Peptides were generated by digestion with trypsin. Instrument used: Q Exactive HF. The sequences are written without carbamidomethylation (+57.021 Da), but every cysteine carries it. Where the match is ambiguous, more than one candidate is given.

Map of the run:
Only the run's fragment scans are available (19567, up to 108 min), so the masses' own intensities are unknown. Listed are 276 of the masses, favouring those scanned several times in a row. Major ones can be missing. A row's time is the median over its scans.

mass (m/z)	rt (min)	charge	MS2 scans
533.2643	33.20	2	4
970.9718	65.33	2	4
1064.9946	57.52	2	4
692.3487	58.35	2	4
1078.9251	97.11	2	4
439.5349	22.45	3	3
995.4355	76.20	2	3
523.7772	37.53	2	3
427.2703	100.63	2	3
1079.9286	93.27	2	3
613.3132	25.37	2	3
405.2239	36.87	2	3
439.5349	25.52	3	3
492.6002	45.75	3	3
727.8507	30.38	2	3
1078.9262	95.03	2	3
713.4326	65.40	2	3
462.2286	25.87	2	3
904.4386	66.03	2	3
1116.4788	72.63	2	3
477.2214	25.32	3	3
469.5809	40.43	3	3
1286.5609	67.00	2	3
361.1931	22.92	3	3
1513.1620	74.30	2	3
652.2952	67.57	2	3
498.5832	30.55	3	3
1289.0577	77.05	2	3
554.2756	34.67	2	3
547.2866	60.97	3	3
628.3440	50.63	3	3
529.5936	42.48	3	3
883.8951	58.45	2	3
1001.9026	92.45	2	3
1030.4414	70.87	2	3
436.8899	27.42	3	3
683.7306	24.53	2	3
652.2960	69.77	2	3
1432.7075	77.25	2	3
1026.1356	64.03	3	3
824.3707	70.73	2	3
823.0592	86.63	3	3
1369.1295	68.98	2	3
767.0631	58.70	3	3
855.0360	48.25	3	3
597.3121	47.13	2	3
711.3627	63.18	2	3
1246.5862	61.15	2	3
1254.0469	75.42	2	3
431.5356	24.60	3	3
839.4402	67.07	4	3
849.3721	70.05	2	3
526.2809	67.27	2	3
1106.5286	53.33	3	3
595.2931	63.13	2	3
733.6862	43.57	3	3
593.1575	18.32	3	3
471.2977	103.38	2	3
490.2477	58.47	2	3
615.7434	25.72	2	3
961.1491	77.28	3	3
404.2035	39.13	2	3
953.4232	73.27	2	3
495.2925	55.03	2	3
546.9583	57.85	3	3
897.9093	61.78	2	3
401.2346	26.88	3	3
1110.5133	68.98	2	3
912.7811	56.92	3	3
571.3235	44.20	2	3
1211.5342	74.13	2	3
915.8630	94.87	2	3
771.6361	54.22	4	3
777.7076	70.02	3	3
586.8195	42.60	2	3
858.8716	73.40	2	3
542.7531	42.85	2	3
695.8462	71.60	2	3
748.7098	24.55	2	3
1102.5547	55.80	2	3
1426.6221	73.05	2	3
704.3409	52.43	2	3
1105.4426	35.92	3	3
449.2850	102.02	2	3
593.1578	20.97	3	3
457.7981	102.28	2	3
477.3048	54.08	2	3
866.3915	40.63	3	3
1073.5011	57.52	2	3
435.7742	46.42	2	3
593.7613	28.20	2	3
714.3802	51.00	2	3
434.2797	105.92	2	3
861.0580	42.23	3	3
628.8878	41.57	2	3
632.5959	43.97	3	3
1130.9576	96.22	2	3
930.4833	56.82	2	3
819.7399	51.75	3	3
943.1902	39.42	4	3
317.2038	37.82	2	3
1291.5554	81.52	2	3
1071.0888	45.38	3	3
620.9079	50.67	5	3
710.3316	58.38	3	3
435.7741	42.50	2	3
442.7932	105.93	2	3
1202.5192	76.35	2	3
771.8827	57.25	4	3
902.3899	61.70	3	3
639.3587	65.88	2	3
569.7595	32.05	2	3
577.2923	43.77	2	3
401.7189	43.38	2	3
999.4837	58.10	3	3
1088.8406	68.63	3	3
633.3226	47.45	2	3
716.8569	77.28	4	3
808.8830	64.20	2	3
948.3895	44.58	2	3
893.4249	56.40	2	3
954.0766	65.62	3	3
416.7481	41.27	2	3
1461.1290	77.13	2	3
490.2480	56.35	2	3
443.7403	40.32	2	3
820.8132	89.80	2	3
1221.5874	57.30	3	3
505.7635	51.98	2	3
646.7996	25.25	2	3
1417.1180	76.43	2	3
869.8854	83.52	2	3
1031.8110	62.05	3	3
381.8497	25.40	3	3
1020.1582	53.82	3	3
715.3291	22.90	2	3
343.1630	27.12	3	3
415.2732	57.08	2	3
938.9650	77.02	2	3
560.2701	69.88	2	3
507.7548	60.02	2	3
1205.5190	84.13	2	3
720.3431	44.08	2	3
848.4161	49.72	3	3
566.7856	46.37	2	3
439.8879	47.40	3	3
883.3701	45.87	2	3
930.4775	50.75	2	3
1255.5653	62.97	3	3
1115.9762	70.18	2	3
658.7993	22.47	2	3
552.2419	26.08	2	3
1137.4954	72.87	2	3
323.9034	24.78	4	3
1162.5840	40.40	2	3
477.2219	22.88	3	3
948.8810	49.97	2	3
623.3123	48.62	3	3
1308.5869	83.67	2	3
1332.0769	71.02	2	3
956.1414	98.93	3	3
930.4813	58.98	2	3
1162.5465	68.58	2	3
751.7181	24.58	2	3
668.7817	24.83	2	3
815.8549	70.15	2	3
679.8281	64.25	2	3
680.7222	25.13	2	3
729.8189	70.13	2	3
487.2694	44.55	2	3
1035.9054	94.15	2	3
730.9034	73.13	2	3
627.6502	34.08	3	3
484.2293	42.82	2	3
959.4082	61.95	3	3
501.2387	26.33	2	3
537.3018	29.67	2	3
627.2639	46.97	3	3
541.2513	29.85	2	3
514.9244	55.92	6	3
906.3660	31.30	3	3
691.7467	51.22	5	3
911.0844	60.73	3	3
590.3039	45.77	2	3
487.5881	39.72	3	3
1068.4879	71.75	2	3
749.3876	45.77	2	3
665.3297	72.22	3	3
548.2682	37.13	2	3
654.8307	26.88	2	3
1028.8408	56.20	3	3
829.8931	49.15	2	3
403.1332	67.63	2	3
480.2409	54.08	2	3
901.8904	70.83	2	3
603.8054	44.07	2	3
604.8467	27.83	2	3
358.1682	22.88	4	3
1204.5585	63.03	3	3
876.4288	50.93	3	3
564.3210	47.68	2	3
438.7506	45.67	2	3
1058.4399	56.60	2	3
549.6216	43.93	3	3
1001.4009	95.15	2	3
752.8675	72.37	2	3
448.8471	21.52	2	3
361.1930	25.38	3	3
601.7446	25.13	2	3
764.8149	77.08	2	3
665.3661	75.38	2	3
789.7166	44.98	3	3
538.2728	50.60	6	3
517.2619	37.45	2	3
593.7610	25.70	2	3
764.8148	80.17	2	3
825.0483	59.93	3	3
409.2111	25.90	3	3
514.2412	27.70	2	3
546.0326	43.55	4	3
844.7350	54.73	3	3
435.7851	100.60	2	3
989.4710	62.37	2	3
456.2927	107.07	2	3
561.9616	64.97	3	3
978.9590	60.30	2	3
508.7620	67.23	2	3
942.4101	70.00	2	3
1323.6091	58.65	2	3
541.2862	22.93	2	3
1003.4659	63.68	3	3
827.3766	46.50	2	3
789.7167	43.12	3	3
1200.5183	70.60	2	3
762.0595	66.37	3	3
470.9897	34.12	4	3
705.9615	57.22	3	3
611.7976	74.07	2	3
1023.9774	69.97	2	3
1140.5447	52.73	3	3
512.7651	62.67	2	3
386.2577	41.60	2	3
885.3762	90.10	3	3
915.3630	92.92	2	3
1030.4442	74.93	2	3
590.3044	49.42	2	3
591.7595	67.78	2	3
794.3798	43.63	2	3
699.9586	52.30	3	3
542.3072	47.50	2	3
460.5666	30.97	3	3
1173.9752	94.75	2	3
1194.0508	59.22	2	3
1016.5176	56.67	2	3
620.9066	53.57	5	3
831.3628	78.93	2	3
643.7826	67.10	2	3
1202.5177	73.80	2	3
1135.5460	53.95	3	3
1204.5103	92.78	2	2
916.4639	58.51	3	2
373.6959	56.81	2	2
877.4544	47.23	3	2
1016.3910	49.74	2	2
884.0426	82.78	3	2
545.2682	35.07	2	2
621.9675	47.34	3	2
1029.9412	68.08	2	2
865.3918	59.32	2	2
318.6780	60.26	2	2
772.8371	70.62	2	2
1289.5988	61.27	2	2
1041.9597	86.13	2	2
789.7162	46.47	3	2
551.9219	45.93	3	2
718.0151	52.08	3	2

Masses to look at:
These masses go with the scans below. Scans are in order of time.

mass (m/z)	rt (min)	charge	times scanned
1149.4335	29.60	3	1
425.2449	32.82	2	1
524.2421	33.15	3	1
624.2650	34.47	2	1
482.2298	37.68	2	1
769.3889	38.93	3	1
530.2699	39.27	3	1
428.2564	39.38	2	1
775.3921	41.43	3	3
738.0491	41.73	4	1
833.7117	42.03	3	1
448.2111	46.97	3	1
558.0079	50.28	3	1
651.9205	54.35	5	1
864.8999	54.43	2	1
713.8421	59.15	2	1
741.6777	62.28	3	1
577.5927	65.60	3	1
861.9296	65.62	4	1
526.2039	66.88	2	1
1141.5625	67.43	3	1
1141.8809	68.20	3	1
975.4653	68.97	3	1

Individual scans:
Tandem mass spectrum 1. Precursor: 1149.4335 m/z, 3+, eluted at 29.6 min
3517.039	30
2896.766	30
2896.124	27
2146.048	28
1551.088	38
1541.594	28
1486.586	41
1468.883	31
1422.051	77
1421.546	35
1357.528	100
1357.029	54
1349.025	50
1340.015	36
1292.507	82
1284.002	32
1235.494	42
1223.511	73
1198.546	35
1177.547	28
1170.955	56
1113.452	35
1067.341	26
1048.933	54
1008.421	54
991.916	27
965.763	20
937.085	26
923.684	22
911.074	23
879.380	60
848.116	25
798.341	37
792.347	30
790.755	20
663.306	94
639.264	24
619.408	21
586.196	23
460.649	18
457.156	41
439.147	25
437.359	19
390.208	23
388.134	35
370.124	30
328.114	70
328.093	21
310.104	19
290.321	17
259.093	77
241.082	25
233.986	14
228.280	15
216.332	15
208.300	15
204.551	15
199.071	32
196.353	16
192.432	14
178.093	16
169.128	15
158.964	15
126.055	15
Assignments:
y3 390.21
y6 663.31
y7 792.35
y8 879.38
y9 1008.42
y11 1223.51
y14^2+ 798.34
y18^2+ 1048.93
y19^2+ 1113.45
y20^2+ 1170.96
y22^2+ 1292.51
y23^2+ 1357.03
y24^2+ 1421.55
y22-NH3^2+ 1284.00
y26-H2O^2+ 1541.59
b2-H2O 199.07
b3-H2O 328.11
b4-H2O 457.16
b5-H2O 586.20
int. EE-H2O 241.08
int. EE 259.09
int. EEE-H2O 370.12
int. EEE 388.13
y23^2+ 13C 1357.53
y24^2+ 13C 1422.05
Hits:
* ESEEEEEDQDEDEEQDKESQESEGSESQR selected as M+1 (likely, 75%)
* ESEEEEEDQ(+0.98)DEDEEQDKESQESEGSESQR (long shot, 10%)
* other (long shot, 15%)

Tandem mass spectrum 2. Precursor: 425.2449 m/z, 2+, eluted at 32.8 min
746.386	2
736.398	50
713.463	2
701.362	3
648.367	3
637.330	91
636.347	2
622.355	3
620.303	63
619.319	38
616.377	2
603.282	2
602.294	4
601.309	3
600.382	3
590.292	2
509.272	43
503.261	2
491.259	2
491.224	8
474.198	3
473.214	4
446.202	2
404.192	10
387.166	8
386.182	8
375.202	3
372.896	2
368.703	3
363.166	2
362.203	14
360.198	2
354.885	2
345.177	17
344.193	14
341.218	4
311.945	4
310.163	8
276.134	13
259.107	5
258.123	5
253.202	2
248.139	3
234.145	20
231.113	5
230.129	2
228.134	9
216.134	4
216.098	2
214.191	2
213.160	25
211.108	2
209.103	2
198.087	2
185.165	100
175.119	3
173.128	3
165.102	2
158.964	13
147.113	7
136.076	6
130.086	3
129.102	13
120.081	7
Assignments:
y1 147.11
y2 234.15
y3 362.20
y4 509.27
y5 637.33
y6 736.40
y6^2+ 368.70
b2 213.16
b3 341.22
y1-H2O 129.10
y1-NH3 130.09
y2-H2O 216.13
y3-H2O 344.19
y3-NH3 345.18
y4-H2O 491.26
y5-H2O 619.32
y5-NH3 620.30
y5-H2O^2+ 310.16
a2 185.17
int. QS-H2O 198.09
int. QS 216.10
int. VQ 228.13
int. QF-CO 248.14
int. QF 276.13
int. FQS 363.17
int. VQF 375.20
int. QFQ 404.19
int. QFQS 491.22
int. VQFQ 503.26
imm F 120.08
Hits:
* IVQFQSK (very likely, 90%)

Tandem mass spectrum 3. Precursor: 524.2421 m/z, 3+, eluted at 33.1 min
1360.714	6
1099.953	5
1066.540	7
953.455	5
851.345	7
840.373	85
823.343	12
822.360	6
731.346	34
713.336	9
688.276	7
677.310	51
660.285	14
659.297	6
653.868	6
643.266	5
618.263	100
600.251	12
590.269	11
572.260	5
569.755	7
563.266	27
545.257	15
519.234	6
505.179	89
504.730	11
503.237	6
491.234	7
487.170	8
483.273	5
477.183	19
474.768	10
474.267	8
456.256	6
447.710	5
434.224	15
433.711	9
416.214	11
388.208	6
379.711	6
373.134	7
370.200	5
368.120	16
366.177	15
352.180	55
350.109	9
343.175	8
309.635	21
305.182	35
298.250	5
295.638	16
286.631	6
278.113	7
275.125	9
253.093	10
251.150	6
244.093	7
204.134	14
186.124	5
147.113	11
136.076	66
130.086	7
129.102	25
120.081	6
Assignments:
y1 147.11
y2 204.13
y3 305.18
y4 434.22
y5 563.27
y6 677.31
y7 840.37
y8 953.46
y9 1066.54
b3 368.12
b4 505.18
b4^2+ 253.09
b5 618.26
b5^2+ 309.64
b6 731.35
b6^2+ 366.18
b7^2+ 447.71
b8^2+ 504.73
y1-H2O 129.10
y1-NH3 130.09
y2-H2O 186.12
y4-H2O 416.21
y5-H2O 545.26
y6-H2O 659.30
y6-NH3 660.29
y7-H2O 822.36
y7-NH3 823.34
b3-H2O 350.11
b4-H2O 487.17
b5-H2O 600.25
b6-H2O 713.34
a4 477.18
a5 590.27
int. NE 244.09
int. HL 251.15
int. HH 275.13
int. YN 278.11
int. NEE 373.13
int. HHL 388.21
int. DHHL 503.24
imm Y 136.08
Hits:
* DDHHLIYNEETGK (near certain, 99%)

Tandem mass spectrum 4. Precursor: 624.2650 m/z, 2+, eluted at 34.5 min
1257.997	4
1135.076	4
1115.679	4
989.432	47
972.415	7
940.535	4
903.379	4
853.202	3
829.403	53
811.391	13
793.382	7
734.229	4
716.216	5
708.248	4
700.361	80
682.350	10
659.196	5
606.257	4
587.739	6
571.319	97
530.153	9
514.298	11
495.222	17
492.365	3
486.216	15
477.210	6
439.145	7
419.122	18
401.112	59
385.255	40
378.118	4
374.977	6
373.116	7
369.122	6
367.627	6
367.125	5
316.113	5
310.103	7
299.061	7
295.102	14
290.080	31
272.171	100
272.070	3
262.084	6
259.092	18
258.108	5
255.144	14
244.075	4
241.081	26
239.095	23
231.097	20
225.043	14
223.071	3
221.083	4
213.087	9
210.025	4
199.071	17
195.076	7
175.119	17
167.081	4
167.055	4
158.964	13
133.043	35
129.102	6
Assignments:
y1 175.12
y2 272.17
y3 385.26
y4 514.30
y5 571.32
y6 700.36
y7 829.40
y8 989.43
y8^2+ 495.22
b2 259.09
b3 419.12
b6 734.23
y2-NH3 255.14
y6-H2O 682.35
y7-H2O 811.39
y8-NH3 972.42
y8-H2O^2+ 486.22
b2-H2O 241.08
b3-H2O 401.11
b4-H2O 530.15
b5-H2O 659.20
b6-H2O 716.22
a2 231.10
int. EC-CO 262.08
int. EC-H2O 272.07
int. EC 290.08
int. EEG 316.11
imm C(cam) 133.04
Hits:
* EECEEGEIPR (near certain, 99%)

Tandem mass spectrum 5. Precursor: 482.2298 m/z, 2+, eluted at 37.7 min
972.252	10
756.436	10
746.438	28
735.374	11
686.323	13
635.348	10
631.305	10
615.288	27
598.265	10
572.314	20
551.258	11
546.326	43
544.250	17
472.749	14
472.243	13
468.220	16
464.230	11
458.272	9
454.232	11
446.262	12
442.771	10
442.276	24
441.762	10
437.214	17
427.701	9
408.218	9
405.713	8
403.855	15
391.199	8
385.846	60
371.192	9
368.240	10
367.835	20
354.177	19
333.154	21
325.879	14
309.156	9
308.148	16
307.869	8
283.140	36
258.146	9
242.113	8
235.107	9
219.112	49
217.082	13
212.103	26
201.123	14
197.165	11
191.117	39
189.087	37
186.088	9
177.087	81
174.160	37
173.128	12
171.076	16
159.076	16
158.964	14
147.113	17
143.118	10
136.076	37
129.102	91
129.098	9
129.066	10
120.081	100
Assignments:
y2 177.09
y7 631.31
b2 219.11
b3 333.15
b5 544.25
b6 615.29
b7 686.32
y2-H2O 159.08
b6-NH3 598.27
a2 191.12
int. ANP 283.14
int. PNAA 354.18
imm F 120.08
Hits:
* FANPNAATSA (near certain, 99%)

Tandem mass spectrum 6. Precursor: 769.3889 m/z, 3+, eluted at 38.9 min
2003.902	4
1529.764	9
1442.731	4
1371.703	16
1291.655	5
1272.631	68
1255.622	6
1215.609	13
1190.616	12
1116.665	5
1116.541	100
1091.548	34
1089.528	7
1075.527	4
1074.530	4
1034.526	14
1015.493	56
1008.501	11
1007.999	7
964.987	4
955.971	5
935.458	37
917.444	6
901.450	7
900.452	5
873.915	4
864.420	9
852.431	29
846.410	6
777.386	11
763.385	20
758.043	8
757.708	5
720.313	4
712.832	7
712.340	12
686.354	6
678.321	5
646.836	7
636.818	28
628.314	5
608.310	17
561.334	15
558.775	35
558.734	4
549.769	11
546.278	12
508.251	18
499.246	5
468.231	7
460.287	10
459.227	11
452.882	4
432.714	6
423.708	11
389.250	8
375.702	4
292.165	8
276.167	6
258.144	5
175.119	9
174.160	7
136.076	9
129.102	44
Assignments:
y1 175.12
y2 276.17
y3 389.25
y4 460.29
y5 561.33
y8 852.43
y9 1015.49
y9^2+ 508.25
y10 1116.54
y10^2+ 558.78
y11 1215.61
y11^2+ 608.31
y12 1272.63
y12^2+ 636.82
y13 1371.70
y13^2+ 686.35
y14 1442.73
y15 1529.76
y18^2+ 900.45
y20^2+ 1008.00
y21^2+ 1089.53
b2 292.17
b6 678.32
b7 777.39
b8 864.42
b8^2+ 432.71
b9 935.46
b9^2+ 468.23
b10 1034.53
b11 1091.55
b11^2+ 546.28
b12 1190.62
b13 1291.66
y9-H2O^2+ 499.25
y10-H2O^2+ 549.77
y19-NH3^2+ 955.97
b8-H2O 846.41
b8-H2O^2+ 423.71
b9-H2O 917.44
b9-H2O^2+ 459.23
p-H2O^3+ 763.39
int. VSA 258.14
imm Y 136.08
y20^2+ 13C 1008.50
Hits:
* KYSQGNVSAVGVTYD(-18.01)GHTALTR (very likely, 85%)
* other (long shot, 15%)

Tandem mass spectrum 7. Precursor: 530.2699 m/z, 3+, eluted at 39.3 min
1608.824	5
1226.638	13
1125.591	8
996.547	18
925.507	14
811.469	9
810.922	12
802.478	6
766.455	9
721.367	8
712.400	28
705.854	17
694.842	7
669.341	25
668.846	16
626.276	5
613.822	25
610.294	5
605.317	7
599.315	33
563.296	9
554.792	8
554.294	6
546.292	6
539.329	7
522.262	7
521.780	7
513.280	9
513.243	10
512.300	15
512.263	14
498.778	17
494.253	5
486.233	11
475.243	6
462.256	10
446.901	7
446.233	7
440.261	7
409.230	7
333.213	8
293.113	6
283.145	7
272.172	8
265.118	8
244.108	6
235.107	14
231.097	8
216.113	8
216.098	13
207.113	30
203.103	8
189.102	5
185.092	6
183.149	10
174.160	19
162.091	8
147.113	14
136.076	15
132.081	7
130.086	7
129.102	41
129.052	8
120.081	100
Assignments:
y1 147.11
y3 333.21
y4 462.26
y5 599.32
y6 712.40
y7 811.47
y8 925.51
y9 996.55
y9^2+ 498.78
y10 1125.59
y10^2+ 563.30
y11 1226.64
y11^2+ 613.82
y13^2+ 721.37
b2 235.11
y1-H2O 129.10
y1-NH3 130.09
y10-H2O^2+ 554.29
y12-H2O^2+ 668.85
y12-NH3^2+ 669.34
a2 207.11
int. TE-CO 203.10
int. SQ 216.10
int. TE 231.10
imm F 120.08
Hits:
* FSQTEANVLHESVK (near certain, 99%)

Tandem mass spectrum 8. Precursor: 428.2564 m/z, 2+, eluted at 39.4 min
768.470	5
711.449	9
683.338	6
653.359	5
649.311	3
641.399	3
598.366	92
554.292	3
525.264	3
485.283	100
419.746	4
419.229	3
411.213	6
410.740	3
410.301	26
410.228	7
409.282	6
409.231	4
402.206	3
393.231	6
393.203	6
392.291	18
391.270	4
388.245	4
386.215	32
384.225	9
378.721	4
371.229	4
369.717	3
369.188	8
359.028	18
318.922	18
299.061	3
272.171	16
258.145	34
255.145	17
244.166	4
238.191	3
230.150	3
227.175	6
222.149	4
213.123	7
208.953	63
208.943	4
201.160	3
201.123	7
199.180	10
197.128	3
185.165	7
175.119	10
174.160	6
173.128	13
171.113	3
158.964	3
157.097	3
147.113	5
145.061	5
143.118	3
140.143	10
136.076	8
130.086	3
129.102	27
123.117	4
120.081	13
Assignments:
y1 175.12
y2 272.17
y3 386.22
y4 485.28
y5 598.37
y6 711.45
y7 768.47
b2 145.06
b3 258.15
b4 371.23
y2-NH3 255.15
y3-NH3 369.19
a3 230.15
p-NH3^2+ 419.75
int. GL-CO 143.12
int. GL 171.11
int. LL-CO 199.18
int. LL 227.18
Hits:
* SGLLVNPR (near certain, 99%)

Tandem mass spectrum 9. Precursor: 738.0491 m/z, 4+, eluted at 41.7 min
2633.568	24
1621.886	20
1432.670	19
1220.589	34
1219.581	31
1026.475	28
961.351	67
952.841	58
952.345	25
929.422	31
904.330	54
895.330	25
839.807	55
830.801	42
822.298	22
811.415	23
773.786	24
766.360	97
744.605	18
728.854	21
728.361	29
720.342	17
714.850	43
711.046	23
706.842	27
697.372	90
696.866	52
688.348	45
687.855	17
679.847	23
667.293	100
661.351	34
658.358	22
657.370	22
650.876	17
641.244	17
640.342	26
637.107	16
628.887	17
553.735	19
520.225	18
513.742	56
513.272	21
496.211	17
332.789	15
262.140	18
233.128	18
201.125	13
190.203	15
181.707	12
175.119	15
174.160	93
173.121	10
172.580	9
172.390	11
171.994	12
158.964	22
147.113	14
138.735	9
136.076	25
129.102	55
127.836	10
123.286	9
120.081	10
Assignments:
y1 147.11
y2 262.14
y4 520.23
y5 667.29
y6 766.36
y7 929.42
y8 1026.48
y8^2+ 513.74
b13^2+ 839.81
b14^2+ 904.33
b15^2+ 961.35
y1-H2O 129.10
b12-NH3^2+ 773.79
b13-H2O^2+ 830.80
b14-H2O^2+ 895.33
b15-H2O^2+ 952.35
b15-NH3^2+ 952.84
imm F 120.08
imm Y 136.08
Hits:
* EEEHQEQHEEEEDENPYVFEEDK selected as M+2 (very likely, 90%)

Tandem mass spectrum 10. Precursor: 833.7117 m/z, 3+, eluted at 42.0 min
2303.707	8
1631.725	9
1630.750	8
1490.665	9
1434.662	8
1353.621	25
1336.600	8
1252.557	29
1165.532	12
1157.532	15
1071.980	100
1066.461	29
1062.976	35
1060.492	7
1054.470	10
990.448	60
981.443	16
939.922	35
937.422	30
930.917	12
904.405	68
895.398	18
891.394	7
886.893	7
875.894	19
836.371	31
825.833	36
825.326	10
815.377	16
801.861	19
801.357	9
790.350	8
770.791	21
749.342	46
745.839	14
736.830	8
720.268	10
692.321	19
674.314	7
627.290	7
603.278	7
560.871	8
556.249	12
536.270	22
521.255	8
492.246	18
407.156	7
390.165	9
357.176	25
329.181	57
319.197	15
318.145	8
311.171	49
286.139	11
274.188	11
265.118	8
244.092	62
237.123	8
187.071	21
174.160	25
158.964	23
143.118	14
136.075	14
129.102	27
Assignments:
y3 319.20
y5 521.26
y9 836.37
y10 937.42
y11 1066.46
y12 1165.53
y13 1252.56
y14 1353.62
y15 1490.67
y15^2+ 745.84
y19^2+ 939.92
y20^2+ 990.45
y21^2+ 1071.98
b2 187.07
b3 244.09
b4 357.18
b7 692.32
b8 749.34
b17^2+ 875.89
b18^2+ 904.41
y1-H2O 129.10
y15-H2O^2+ 736.83
y19-H2O^2+ 930.92
y21-H2O^2+ 1062.98
b6-H2O 603.28
b7-H2O 674.31
b18-H2O^2+ 895.40
a4 329.18
int. YT-CO 237.12
int. YT 265.12
int. DGI 286.14
int. GPY 318.15
imm Y 136.08
Hits:
* ADGIYTAGPYHTSVETSGGNSDATK (near certain, 99%)

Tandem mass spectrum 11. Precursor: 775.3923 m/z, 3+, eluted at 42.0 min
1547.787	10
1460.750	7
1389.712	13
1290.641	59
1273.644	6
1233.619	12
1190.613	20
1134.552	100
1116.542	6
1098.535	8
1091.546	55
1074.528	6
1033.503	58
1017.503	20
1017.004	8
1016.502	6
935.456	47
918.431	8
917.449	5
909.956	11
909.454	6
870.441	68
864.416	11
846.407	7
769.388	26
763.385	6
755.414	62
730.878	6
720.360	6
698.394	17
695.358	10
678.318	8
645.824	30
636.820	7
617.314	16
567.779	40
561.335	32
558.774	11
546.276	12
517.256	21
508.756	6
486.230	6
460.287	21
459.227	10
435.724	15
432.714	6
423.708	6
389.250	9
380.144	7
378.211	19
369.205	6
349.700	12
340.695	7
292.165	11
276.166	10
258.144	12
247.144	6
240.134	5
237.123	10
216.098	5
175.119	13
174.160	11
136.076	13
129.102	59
Compared with scan 6, the neutral mass is about 18.01 Da heavier. The peaks in common include scan 6's b11, b11^2+, b12, y1, y2, y3, y4 and y5. Moved by the same mass, divided by the ion's charge: that scan's y8 to 870.44, y9 to 1033.50, y9^2+ to 517.26, y10 to 1134.55, y10^2+ to 567.78.
Assignments:
y1 175.12
y2 276.17
y3 389.25
y4 460.29
y5 561.34
y6 698.39
y6^2+ 349.70
y7 755.41
y7^2+ 378.21
y8 870.44
y8^2+ 435.72
y9 1033.50
y9^2+ 517.26
y10 1134.55
y10^2+ 567.78
y11 1233.62
y11^2+ 617.31
y12 1290.64
y12^2+ 645.82
y13 1389.71
y13^2+ 695.36
y14 1460.75
y14^2+ 730.88
y15 1547.79
y18^2+ 909.45
y20^2+ 1017.00
y21^2+ 1098.54
b2 292.17
b6 678.32
b8 864.42
b8^2+ 432.71
b9 935.46
b11 1091.55
b11^2+ 546.28
b12 1190.61
y6-H2O^2+ 340.70
y7-H2O^2+ 369.21
y10-H2O 1116.54
y10-H2O^2+ 558.77
y12-H2O^2+ 636.82
b8-H2O 846.41
b8-H2O^2+ 423.71
b9-H2O 917.45
b9-NH3 918.43
b9-H2O^2+ 459.23
b10-NH3 1017.50
b10-H2O^2+ 508.76
b11-NH3 1074.53
b13-H2O 1273.64
p-H2O^3+ 769.39
int. SQ 216.10
int. VSA-H2O 240.13
int. VSA 258.14
int. TYD 380.14
imm Y 136.08
y18^2+ 13C 909.96
Hits:
* KYSQGNVSAVGVTYDGHTALTR (near certain, 99%)

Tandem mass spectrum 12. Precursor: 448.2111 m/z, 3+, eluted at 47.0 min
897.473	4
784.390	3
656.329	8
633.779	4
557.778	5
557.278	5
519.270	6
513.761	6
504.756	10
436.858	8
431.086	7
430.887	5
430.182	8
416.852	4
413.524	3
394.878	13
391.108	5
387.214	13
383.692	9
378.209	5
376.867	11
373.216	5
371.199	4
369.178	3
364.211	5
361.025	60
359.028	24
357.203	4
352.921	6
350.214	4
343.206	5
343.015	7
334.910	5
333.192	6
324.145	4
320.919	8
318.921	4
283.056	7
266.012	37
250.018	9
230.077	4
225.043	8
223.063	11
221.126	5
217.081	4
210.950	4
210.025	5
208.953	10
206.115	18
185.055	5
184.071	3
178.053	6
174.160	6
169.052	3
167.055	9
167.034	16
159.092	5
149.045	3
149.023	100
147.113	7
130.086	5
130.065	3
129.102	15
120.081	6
Assignments:
y1 147.11
y2 333.19
y3 519.27
y4 656.33
y5 784.39
y6 897.47
y7^2+ 513.76
y8^2+ 557.28
b2 230.08
y1-H2O 129.10
y1-NH3 130.09
y7-H2O^2+ 504.76
imm W 159.09
y8^2+ 13C 557.78
Hits:
* NDSELQHWWK (very likely, 90%)

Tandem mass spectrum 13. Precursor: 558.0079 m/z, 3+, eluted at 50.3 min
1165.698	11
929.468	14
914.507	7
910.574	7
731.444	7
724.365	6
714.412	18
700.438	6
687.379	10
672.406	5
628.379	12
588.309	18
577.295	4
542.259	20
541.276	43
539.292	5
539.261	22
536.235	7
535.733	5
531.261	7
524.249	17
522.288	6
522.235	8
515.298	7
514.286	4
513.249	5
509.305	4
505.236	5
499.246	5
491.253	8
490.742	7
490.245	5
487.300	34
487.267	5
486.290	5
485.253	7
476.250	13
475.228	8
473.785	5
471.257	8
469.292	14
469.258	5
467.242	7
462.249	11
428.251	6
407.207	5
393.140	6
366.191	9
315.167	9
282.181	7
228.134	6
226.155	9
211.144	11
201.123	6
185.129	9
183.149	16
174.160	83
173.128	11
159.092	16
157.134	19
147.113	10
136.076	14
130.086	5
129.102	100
Assignments:
y1 147.11
y7 700.44
y9 910.57
y12 1165.70
y15^2+ 731.44
b2 211.14
b3 282.18
y1-H2O 129.10
y1-NH3 130.09
a2 183.15
Hits:
* PLAPKPGTPLQVGVGLK (likely, 70%)
* other (long shot, 30%)

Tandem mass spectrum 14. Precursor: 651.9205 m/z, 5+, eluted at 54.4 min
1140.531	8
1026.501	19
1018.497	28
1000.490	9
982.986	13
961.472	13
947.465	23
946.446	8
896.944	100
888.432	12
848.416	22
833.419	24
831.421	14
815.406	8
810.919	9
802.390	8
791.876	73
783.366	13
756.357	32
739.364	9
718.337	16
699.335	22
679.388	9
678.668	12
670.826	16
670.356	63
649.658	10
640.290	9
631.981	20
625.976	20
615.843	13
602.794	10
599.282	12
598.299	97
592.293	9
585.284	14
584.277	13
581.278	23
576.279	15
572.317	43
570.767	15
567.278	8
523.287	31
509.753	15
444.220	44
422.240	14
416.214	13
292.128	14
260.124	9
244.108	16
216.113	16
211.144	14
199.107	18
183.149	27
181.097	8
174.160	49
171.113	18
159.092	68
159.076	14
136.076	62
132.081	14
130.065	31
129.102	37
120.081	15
Assignments:
y4 444.22
y5 581.28
y6 718.34
y7 831.42
y7^2+ 416.21
y8 946.45
y10 1140.53
y10^2+ 570.77
y12^2+ 670.83
y13^2+ 699.34
y14^2+ 756.36
y15^2+ 791.88
y16^2+ 848.42
y17^2+ 896.94
y17^3+ 598.30
y18^2+ 947.47
y18^3+ 631.98
y19^2+ 982.99
y20^2+ 1026.50
b2 199.11
b6 523.29
b7 670.36
b8 833.42
b9 961.47
b10 1018.50
y15-NH3^2+ 783.37
y17-NH3^2+ 888.43
b2-H2O 181.10
b8-H2O 815.41
b10-H2O 1000.49
a2 171.11
int. SA 159.08
int. PI-CO 183.15
int. PI 211.14
int. GW-CO 216.11
int. GW 244.11
int. SAT 260.12
int. YQ 292.13
int. PPAGV 422.24
imm F 120.08
imm Y 136.08
imm W 159.09
Hits:
* TPPAGVFYQGWSATPIANGSLGHDIHHPRGD (very likely, 95%)

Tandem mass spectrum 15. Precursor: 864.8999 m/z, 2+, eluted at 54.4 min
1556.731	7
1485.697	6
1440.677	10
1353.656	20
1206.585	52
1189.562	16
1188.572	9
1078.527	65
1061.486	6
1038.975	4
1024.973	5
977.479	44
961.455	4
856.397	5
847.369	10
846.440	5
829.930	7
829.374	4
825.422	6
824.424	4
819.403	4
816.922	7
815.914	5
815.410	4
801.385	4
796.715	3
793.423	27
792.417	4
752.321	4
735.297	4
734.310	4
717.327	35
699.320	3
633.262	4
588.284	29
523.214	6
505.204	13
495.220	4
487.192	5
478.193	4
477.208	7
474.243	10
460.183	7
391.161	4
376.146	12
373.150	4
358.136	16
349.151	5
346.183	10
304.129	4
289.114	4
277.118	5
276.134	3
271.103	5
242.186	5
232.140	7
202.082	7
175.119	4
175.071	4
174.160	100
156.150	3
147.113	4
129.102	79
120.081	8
Assignments:
y1 175.12
y2 232.14
y3 346.18
y4 474.24
y5 588.28
y6 717.33
y8 977.48
y9 1078.53
y10 1206.59
y11 1353.66
y12 1440.68
b2 175.07
b3 289.11
b4 376.15
b5 523.21
b7 752.32
y6-H2O 699.32
y7-NH3 847.37
y10-H2O 1188.57
y10-NH3 1189.56
b3-H2O 271.10
b4-H2O 358.14
b5-H2O 505.20
b6-H2O 633.26
b7-H2O 734.31
b7-NH3 735.30
a5 495.22
int. SN 202.08
int. FQ 276.13
int. FE 277.12
int. NSF 349.15
int. FEN-H2O 373.15
int. FEN 391.16
int. NSFQ 477.21
imm F 120.08
Hits:
* SSNSFQTLFENQNGR (near certain, 99%)

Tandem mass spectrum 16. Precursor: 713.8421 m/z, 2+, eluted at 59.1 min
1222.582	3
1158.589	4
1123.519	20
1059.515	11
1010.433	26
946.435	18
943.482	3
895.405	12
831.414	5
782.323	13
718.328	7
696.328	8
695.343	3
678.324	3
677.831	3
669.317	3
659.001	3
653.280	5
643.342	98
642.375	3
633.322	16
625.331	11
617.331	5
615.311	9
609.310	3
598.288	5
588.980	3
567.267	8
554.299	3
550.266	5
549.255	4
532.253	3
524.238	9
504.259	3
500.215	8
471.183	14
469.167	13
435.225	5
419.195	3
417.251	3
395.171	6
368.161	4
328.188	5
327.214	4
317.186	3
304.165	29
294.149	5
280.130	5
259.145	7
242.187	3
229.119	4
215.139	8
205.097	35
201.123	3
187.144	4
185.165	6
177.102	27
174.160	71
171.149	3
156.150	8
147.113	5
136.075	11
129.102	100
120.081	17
Assignments:
y1 147.11
y2 294.15
y4 524.24
y5 653.28
y6 782.32
y7 895.41
y8 1010.43
y9 1123.52
y10 1222.58
b2 205.10
b3 304.17
b4 417.25
y1-H2O 129.10
y6-CH4SO 718.33
y7-CH4SO 831.41
y8-CH4SO 946.44
y9-CH4SO 1059.52
y10-CH4SO 1158.59
a2 177.10
int. VID 328.19
imm F 120.08
Hits:
* GFVIDIEETEM(+15.99)K (near certain, 99%)

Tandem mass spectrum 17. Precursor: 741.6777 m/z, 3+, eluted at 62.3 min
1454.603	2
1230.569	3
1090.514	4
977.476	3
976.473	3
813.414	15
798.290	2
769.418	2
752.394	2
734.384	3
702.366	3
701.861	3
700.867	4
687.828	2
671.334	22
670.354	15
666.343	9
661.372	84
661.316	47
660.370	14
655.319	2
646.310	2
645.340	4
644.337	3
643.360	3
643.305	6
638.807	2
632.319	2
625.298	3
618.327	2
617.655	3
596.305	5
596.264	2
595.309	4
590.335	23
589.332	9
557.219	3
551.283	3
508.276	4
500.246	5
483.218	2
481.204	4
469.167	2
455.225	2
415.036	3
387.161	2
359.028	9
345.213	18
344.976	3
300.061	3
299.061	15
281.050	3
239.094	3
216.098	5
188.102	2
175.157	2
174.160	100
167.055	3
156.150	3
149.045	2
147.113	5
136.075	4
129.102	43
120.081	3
Assignments:
y1 147.11
y3 345.21
y4 508.28
y5 595.31
y6 666.34
y7 813.41
y8 976.47
y9 1090.51
y12 1454.60
b2 216.10
b4 387.16
b5 500.25
b7 670.35
b8 769.42
y1-H2O 129.10
y11-CH4SO 1230.57
b5-NH3 483.22
b6-NH3 596.31
b8-NH3 752.39
a2 188.10
imm F 120.08
imm Y 136.08
y8 13C 977.48
Hits:
* NTGNLLGVCGM(+15.99)NYFASYPTK (near certain, 99%)

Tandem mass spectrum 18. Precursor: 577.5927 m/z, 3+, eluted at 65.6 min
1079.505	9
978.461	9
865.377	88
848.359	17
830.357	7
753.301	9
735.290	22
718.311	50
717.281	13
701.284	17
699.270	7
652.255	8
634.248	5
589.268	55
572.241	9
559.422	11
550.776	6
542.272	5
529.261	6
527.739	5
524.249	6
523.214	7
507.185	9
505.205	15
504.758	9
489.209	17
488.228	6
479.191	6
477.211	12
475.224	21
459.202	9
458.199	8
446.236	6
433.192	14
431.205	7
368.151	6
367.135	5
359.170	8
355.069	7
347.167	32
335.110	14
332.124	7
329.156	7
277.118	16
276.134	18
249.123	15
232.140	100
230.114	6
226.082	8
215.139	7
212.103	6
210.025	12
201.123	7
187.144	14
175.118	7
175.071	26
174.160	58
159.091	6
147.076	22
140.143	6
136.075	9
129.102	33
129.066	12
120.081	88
Against scan 15, this peptide measures about 1.97 Da heavier. The peaks in common include scan 15's b2, b5, y1 and y2.
Assignments:
y1 175.12
y2 232.14
y3 347.17
y4 475.22
y5 589.27
y6 718.31
y7 865.38
y7^2+ 433.19
y8 978.46
y9 1079.51
b2 175.07
b5 523.21
b6 652.26
b7 753.30
y3-H2O 329.16
y4-NH3 458.20
y5-NH3 572.24
y6-NH3 701.28
y7-NH3 848.36
b5-H2O 505.21
b6-H2O 634.25
b7-H2O 735.29
a2 147.08
int. TL-CO 187.14
int. TL 215.14
int. FQ(+0.98)-CO 249.12
int. FQ(+0.98) 277.12
imm F 120.08
Hits:
* SSNSFQ(+0.98)TLFENQN(+0.98)GR (very likely, 95%)
* SSN(+0.98)SFQTLFENQN(+0.98)GR (long shot, 5%)

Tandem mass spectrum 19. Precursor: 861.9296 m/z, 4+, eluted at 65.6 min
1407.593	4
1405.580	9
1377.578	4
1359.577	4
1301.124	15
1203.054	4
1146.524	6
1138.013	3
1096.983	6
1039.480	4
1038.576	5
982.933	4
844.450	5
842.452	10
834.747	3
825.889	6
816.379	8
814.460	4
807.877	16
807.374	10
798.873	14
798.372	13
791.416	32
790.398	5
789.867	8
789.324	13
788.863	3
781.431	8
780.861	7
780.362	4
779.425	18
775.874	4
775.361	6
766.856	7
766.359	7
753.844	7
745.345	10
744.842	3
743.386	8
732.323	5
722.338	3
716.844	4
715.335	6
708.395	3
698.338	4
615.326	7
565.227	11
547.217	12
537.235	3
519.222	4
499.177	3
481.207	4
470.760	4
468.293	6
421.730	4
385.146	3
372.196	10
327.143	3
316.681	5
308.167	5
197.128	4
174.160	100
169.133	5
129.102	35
Assignments:
y16^2+ 982.93
y17^2+ 1039.48
y18^2+ 1096.98
y19^2+ 1146.52
y20^2+ 1203.05
y22^2+ 1301.12
b4 468.29
b5 615.33
b5^2+ 308.17
b6 743.39
b6^2+ 372.20
b7 842.45
b7^2+ 421.73
b9 1038.58
y1-H2O 129.10
y6-H2O 722.34
y19-NH3^2+ 1138.01
a7 814.46
Hits:
* RTPLM(+15.99)QVPVLVDLN(+0.98)GNHLWVNCEQQYSSK selected as M+2 (toss-up, 45%)
* RTPLM(+15.99)QVPVLVDLNGN(+0.98)HLWVNCEQQYSSK selected as M+2 (long shot, 10%)
* RTPLM(+15.99)QVPVLVDLNGNHLWVN(+0.98)CEQQYSSK selected as M+2 (long shot, 5%)
* other (toss-up, 40%)

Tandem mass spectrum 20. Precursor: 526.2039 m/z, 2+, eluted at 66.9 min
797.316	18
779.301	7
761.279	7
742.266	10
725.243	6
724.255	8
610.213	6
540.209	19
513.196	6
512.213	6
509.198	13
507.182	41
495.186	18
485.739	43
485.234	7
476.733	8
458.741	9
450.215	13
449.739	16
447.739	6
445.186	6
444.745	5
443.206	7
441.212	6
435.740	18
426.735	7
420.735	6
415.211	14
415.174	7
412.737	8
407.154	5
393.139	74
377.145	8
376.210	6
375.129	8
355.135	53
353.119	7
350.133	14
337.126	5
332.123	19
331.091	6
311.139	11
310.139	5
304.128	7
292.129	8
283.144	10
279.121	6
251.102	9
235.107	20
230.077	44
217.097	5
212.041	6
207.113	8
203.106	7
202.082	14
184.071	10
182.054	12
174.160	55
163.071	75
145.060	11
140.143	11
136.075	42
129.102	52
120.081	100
Assignments:
y2 163.07
y3 310.14
b2 230.08
b3 393.14
b4 540.21
b6 742.27
y2-H2O 145.06
y3-H2O 292.13
y4-H2O 407.15
b3-H2O 375.13
b5-NH3 610.21
b6-H2O 724.26
b6-NH3 725.24
a2 202.08
a4 512.21
int. FS-CO 207.11
int. FS-H2O 217.10
int. FS 235.11
int. YF-CO 283.14
int. YF 311.14
int. FSD-H2O 332.12
int. FSD 350.13
int. DYFS 513.20
imm F 120.08
imm Y 136.08
Hits:
* NDYFSDFSG (near certain, 98%)

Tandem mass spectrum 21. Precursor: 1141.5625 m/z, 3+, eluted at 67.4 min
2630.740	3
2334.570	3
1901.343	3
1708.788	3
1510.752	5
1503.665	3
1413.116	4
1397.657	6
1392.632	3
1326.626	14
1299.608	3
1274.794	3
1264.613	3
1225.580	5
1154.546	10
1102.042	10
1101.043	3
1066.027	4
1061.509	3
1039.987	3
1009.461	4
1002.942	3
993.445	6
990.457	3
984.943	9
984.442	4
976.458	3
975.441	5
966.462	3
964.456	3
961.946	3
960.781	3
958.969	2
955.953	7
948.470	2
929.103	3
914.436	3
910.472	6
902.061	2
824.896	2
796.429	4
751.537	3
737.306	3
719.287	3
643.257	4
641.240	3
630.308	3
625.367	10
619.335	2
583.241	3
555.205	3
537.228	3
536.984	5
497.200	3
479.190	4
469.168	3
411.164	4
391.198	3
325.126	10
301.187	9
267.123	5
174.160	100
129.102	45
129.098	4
Assignments:
y3 301.19
y6 625.37
y8 796.43
y9 910.47
y11 1154.55
y12 1225.58
y13 1326.63
y14 1397.66
y15 1510.75
b6 630.31
b13 1392.63
b17^2+ 955.95
y1-H2O 129.10
b14-NH3 1503.67
int. LNY 391.20
Hits:
* ATLTQDMKDM(+15.99)IGAQLNYLATADENGNPQVGPK selected as M+2 (toss-up, 55%)
* ATLTQDM(+15.99)KDMIGAQLNYLATADENGNPQVGPK selected as M+2 (long shot, 30%)

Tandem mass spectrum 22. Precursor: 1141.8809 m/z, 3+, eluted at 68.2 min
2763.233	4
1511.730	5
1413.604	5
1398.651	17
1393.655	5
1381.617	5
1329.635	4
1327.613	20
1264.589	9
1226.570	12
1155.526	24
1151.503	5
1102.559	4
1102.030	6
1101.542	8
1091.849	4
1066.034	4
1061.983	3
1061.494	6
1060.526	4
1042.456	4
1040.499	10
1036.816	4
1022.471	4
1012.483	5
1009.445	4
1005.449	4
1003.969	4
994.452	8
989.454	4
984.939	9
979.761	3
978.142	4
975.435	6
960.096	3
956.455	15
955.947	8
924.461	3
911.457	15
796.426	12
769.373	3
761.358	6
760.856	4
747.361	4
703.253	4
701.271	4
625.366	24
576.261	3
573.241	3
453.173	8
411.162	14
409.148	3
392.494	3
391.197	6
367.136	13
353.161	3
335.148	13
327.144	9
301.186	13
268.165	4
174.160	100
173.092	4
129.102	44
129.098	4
Assignments:
y3 301.19
y6 625.37
y8 796.43
y9 911.46
y10 1040.50
y11 1155.53
y12 1226.57
y13 1327.61
y14 1398.65
y15 1511.73
b2 173.09
b10 1151.50
b10^2+ 576.26
b11 1264.59
b14^2+ 760.86
b17^2+ 955.95
y1-H2O 129.10
y14-NH3 1381.62
y15-H2O^2+ 747.36
b3-H2O 268.17
int. LNY 391.20
b14^2+ 13C 761.36
b17^2+ 13C 956.46
Hits:
* ATLTQDMKDM(+15.99)IGAQLNYLATADEN(+0.98)GNPQVGPK selected as M+2 (very likely, 90%)

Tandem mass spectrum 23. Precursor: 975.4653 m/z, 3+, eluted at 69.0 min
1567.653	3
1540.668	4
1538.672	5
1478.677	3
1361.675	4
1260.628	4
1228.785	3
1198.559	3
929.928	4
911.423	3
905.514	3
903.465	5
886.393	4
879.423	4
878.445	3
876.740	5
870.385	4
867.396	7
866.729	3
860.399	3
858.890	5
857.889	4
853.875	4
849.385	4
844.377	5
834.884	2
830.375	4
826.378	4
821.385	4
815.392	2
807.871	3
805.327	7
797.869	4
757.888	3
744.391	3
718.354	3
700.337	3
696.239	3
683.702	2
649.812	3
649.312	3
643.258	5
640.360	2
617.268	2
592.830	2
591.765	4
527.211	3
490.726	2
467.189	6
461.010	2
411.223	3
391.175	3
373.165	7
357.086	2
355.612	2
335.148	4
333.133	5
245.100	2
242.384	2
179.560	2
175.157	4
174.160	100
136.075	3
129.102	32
Assignments:
y3 411.22
y6 744.39
y11 1260.63
y12 1361.68
b12^2+ 649.31
b16^2+ 860.40
y1-H2O 129.10
imm Y 136.08
b12^2+ 13C 649.81
Hits:
* DGIDHSVVFNNVTYTGAQLM(+15.99)YGIYTK selected as M+2 (long shot, 35%)
* DGIDHSVVFN(+0.98)NVTYTGAQLM(+15.99)YGIYTK selected as M+1 (long shot, 30%)
* DGIDHSVVFNN(+0.98)VTYTGAQLM(+15.99)YGIYTK selected as M+1 (long shot, 25%)

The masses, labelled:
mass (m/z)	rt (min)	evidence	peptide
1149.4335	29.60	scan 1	ESEEEEEDQDEDEEQDKESQESEGSESQR selected as M+1 (uncertain)
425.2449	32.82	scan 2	IVQFQSK
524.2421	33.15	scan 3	DDHHLIYNEETGK
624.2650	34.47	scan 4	EECEEGEIPR
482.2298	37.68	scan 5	FANPNAATSA
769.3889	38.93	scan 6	KYSQGNVSAVGVTYD(-18.01)GHTALTR
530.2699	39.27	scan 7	FSQTEANVLHESVK
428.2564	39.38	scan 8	SGLLVNPR
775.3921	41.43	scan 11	KYSQGNVSAVGVTYDGHTALTR
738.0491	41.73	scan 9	EEEHQEQHEEEEDENPYVFEEDK selected as M+2
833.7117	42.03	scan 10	ADGIYTAGPYHTSVETSGGNSDATK
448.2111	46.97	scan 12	NDSELQHWWK
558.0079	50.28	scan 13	PLAPKPGTPLQVGVGLK (uncertain)
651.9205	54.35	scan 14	TPPAGVFYQGWSATPIANGSLGHDIHHPRGD
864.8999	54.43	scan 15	SSNSFQTLFENQNGR
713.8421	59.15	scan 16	GFVIDIEETEM(+15.99)K
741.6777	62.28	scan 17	NTGNLLGVCGM(+15.99)NYFASYPTK
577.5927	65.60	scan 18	SSNSFQ(+0.98)TLFENQN(+0.98)GR (site uncertain)
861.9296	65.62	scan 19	RTPLM(+15.99)QVPVLVDLN(+0.98)GNHLWVNCEQQYSSK selected as M+2 (only a guess)
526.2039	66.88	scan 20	NDYFSDFSG
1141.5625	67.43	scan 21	ATLTQDMKDM(+15.99)IGAQLNYLATADENGNPQVGPK selected as M+2 (site uncertain)
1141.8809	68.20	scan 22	ATLTQDMKDM(+15.99)IGAQLNYLATADEN(+0.98)GNPQVGPK selected as M+2
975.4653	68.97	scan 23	DGIDHSVVFNNVTYTGAQLM(+15.99)YGIYTK selected as M+2 (uncertain)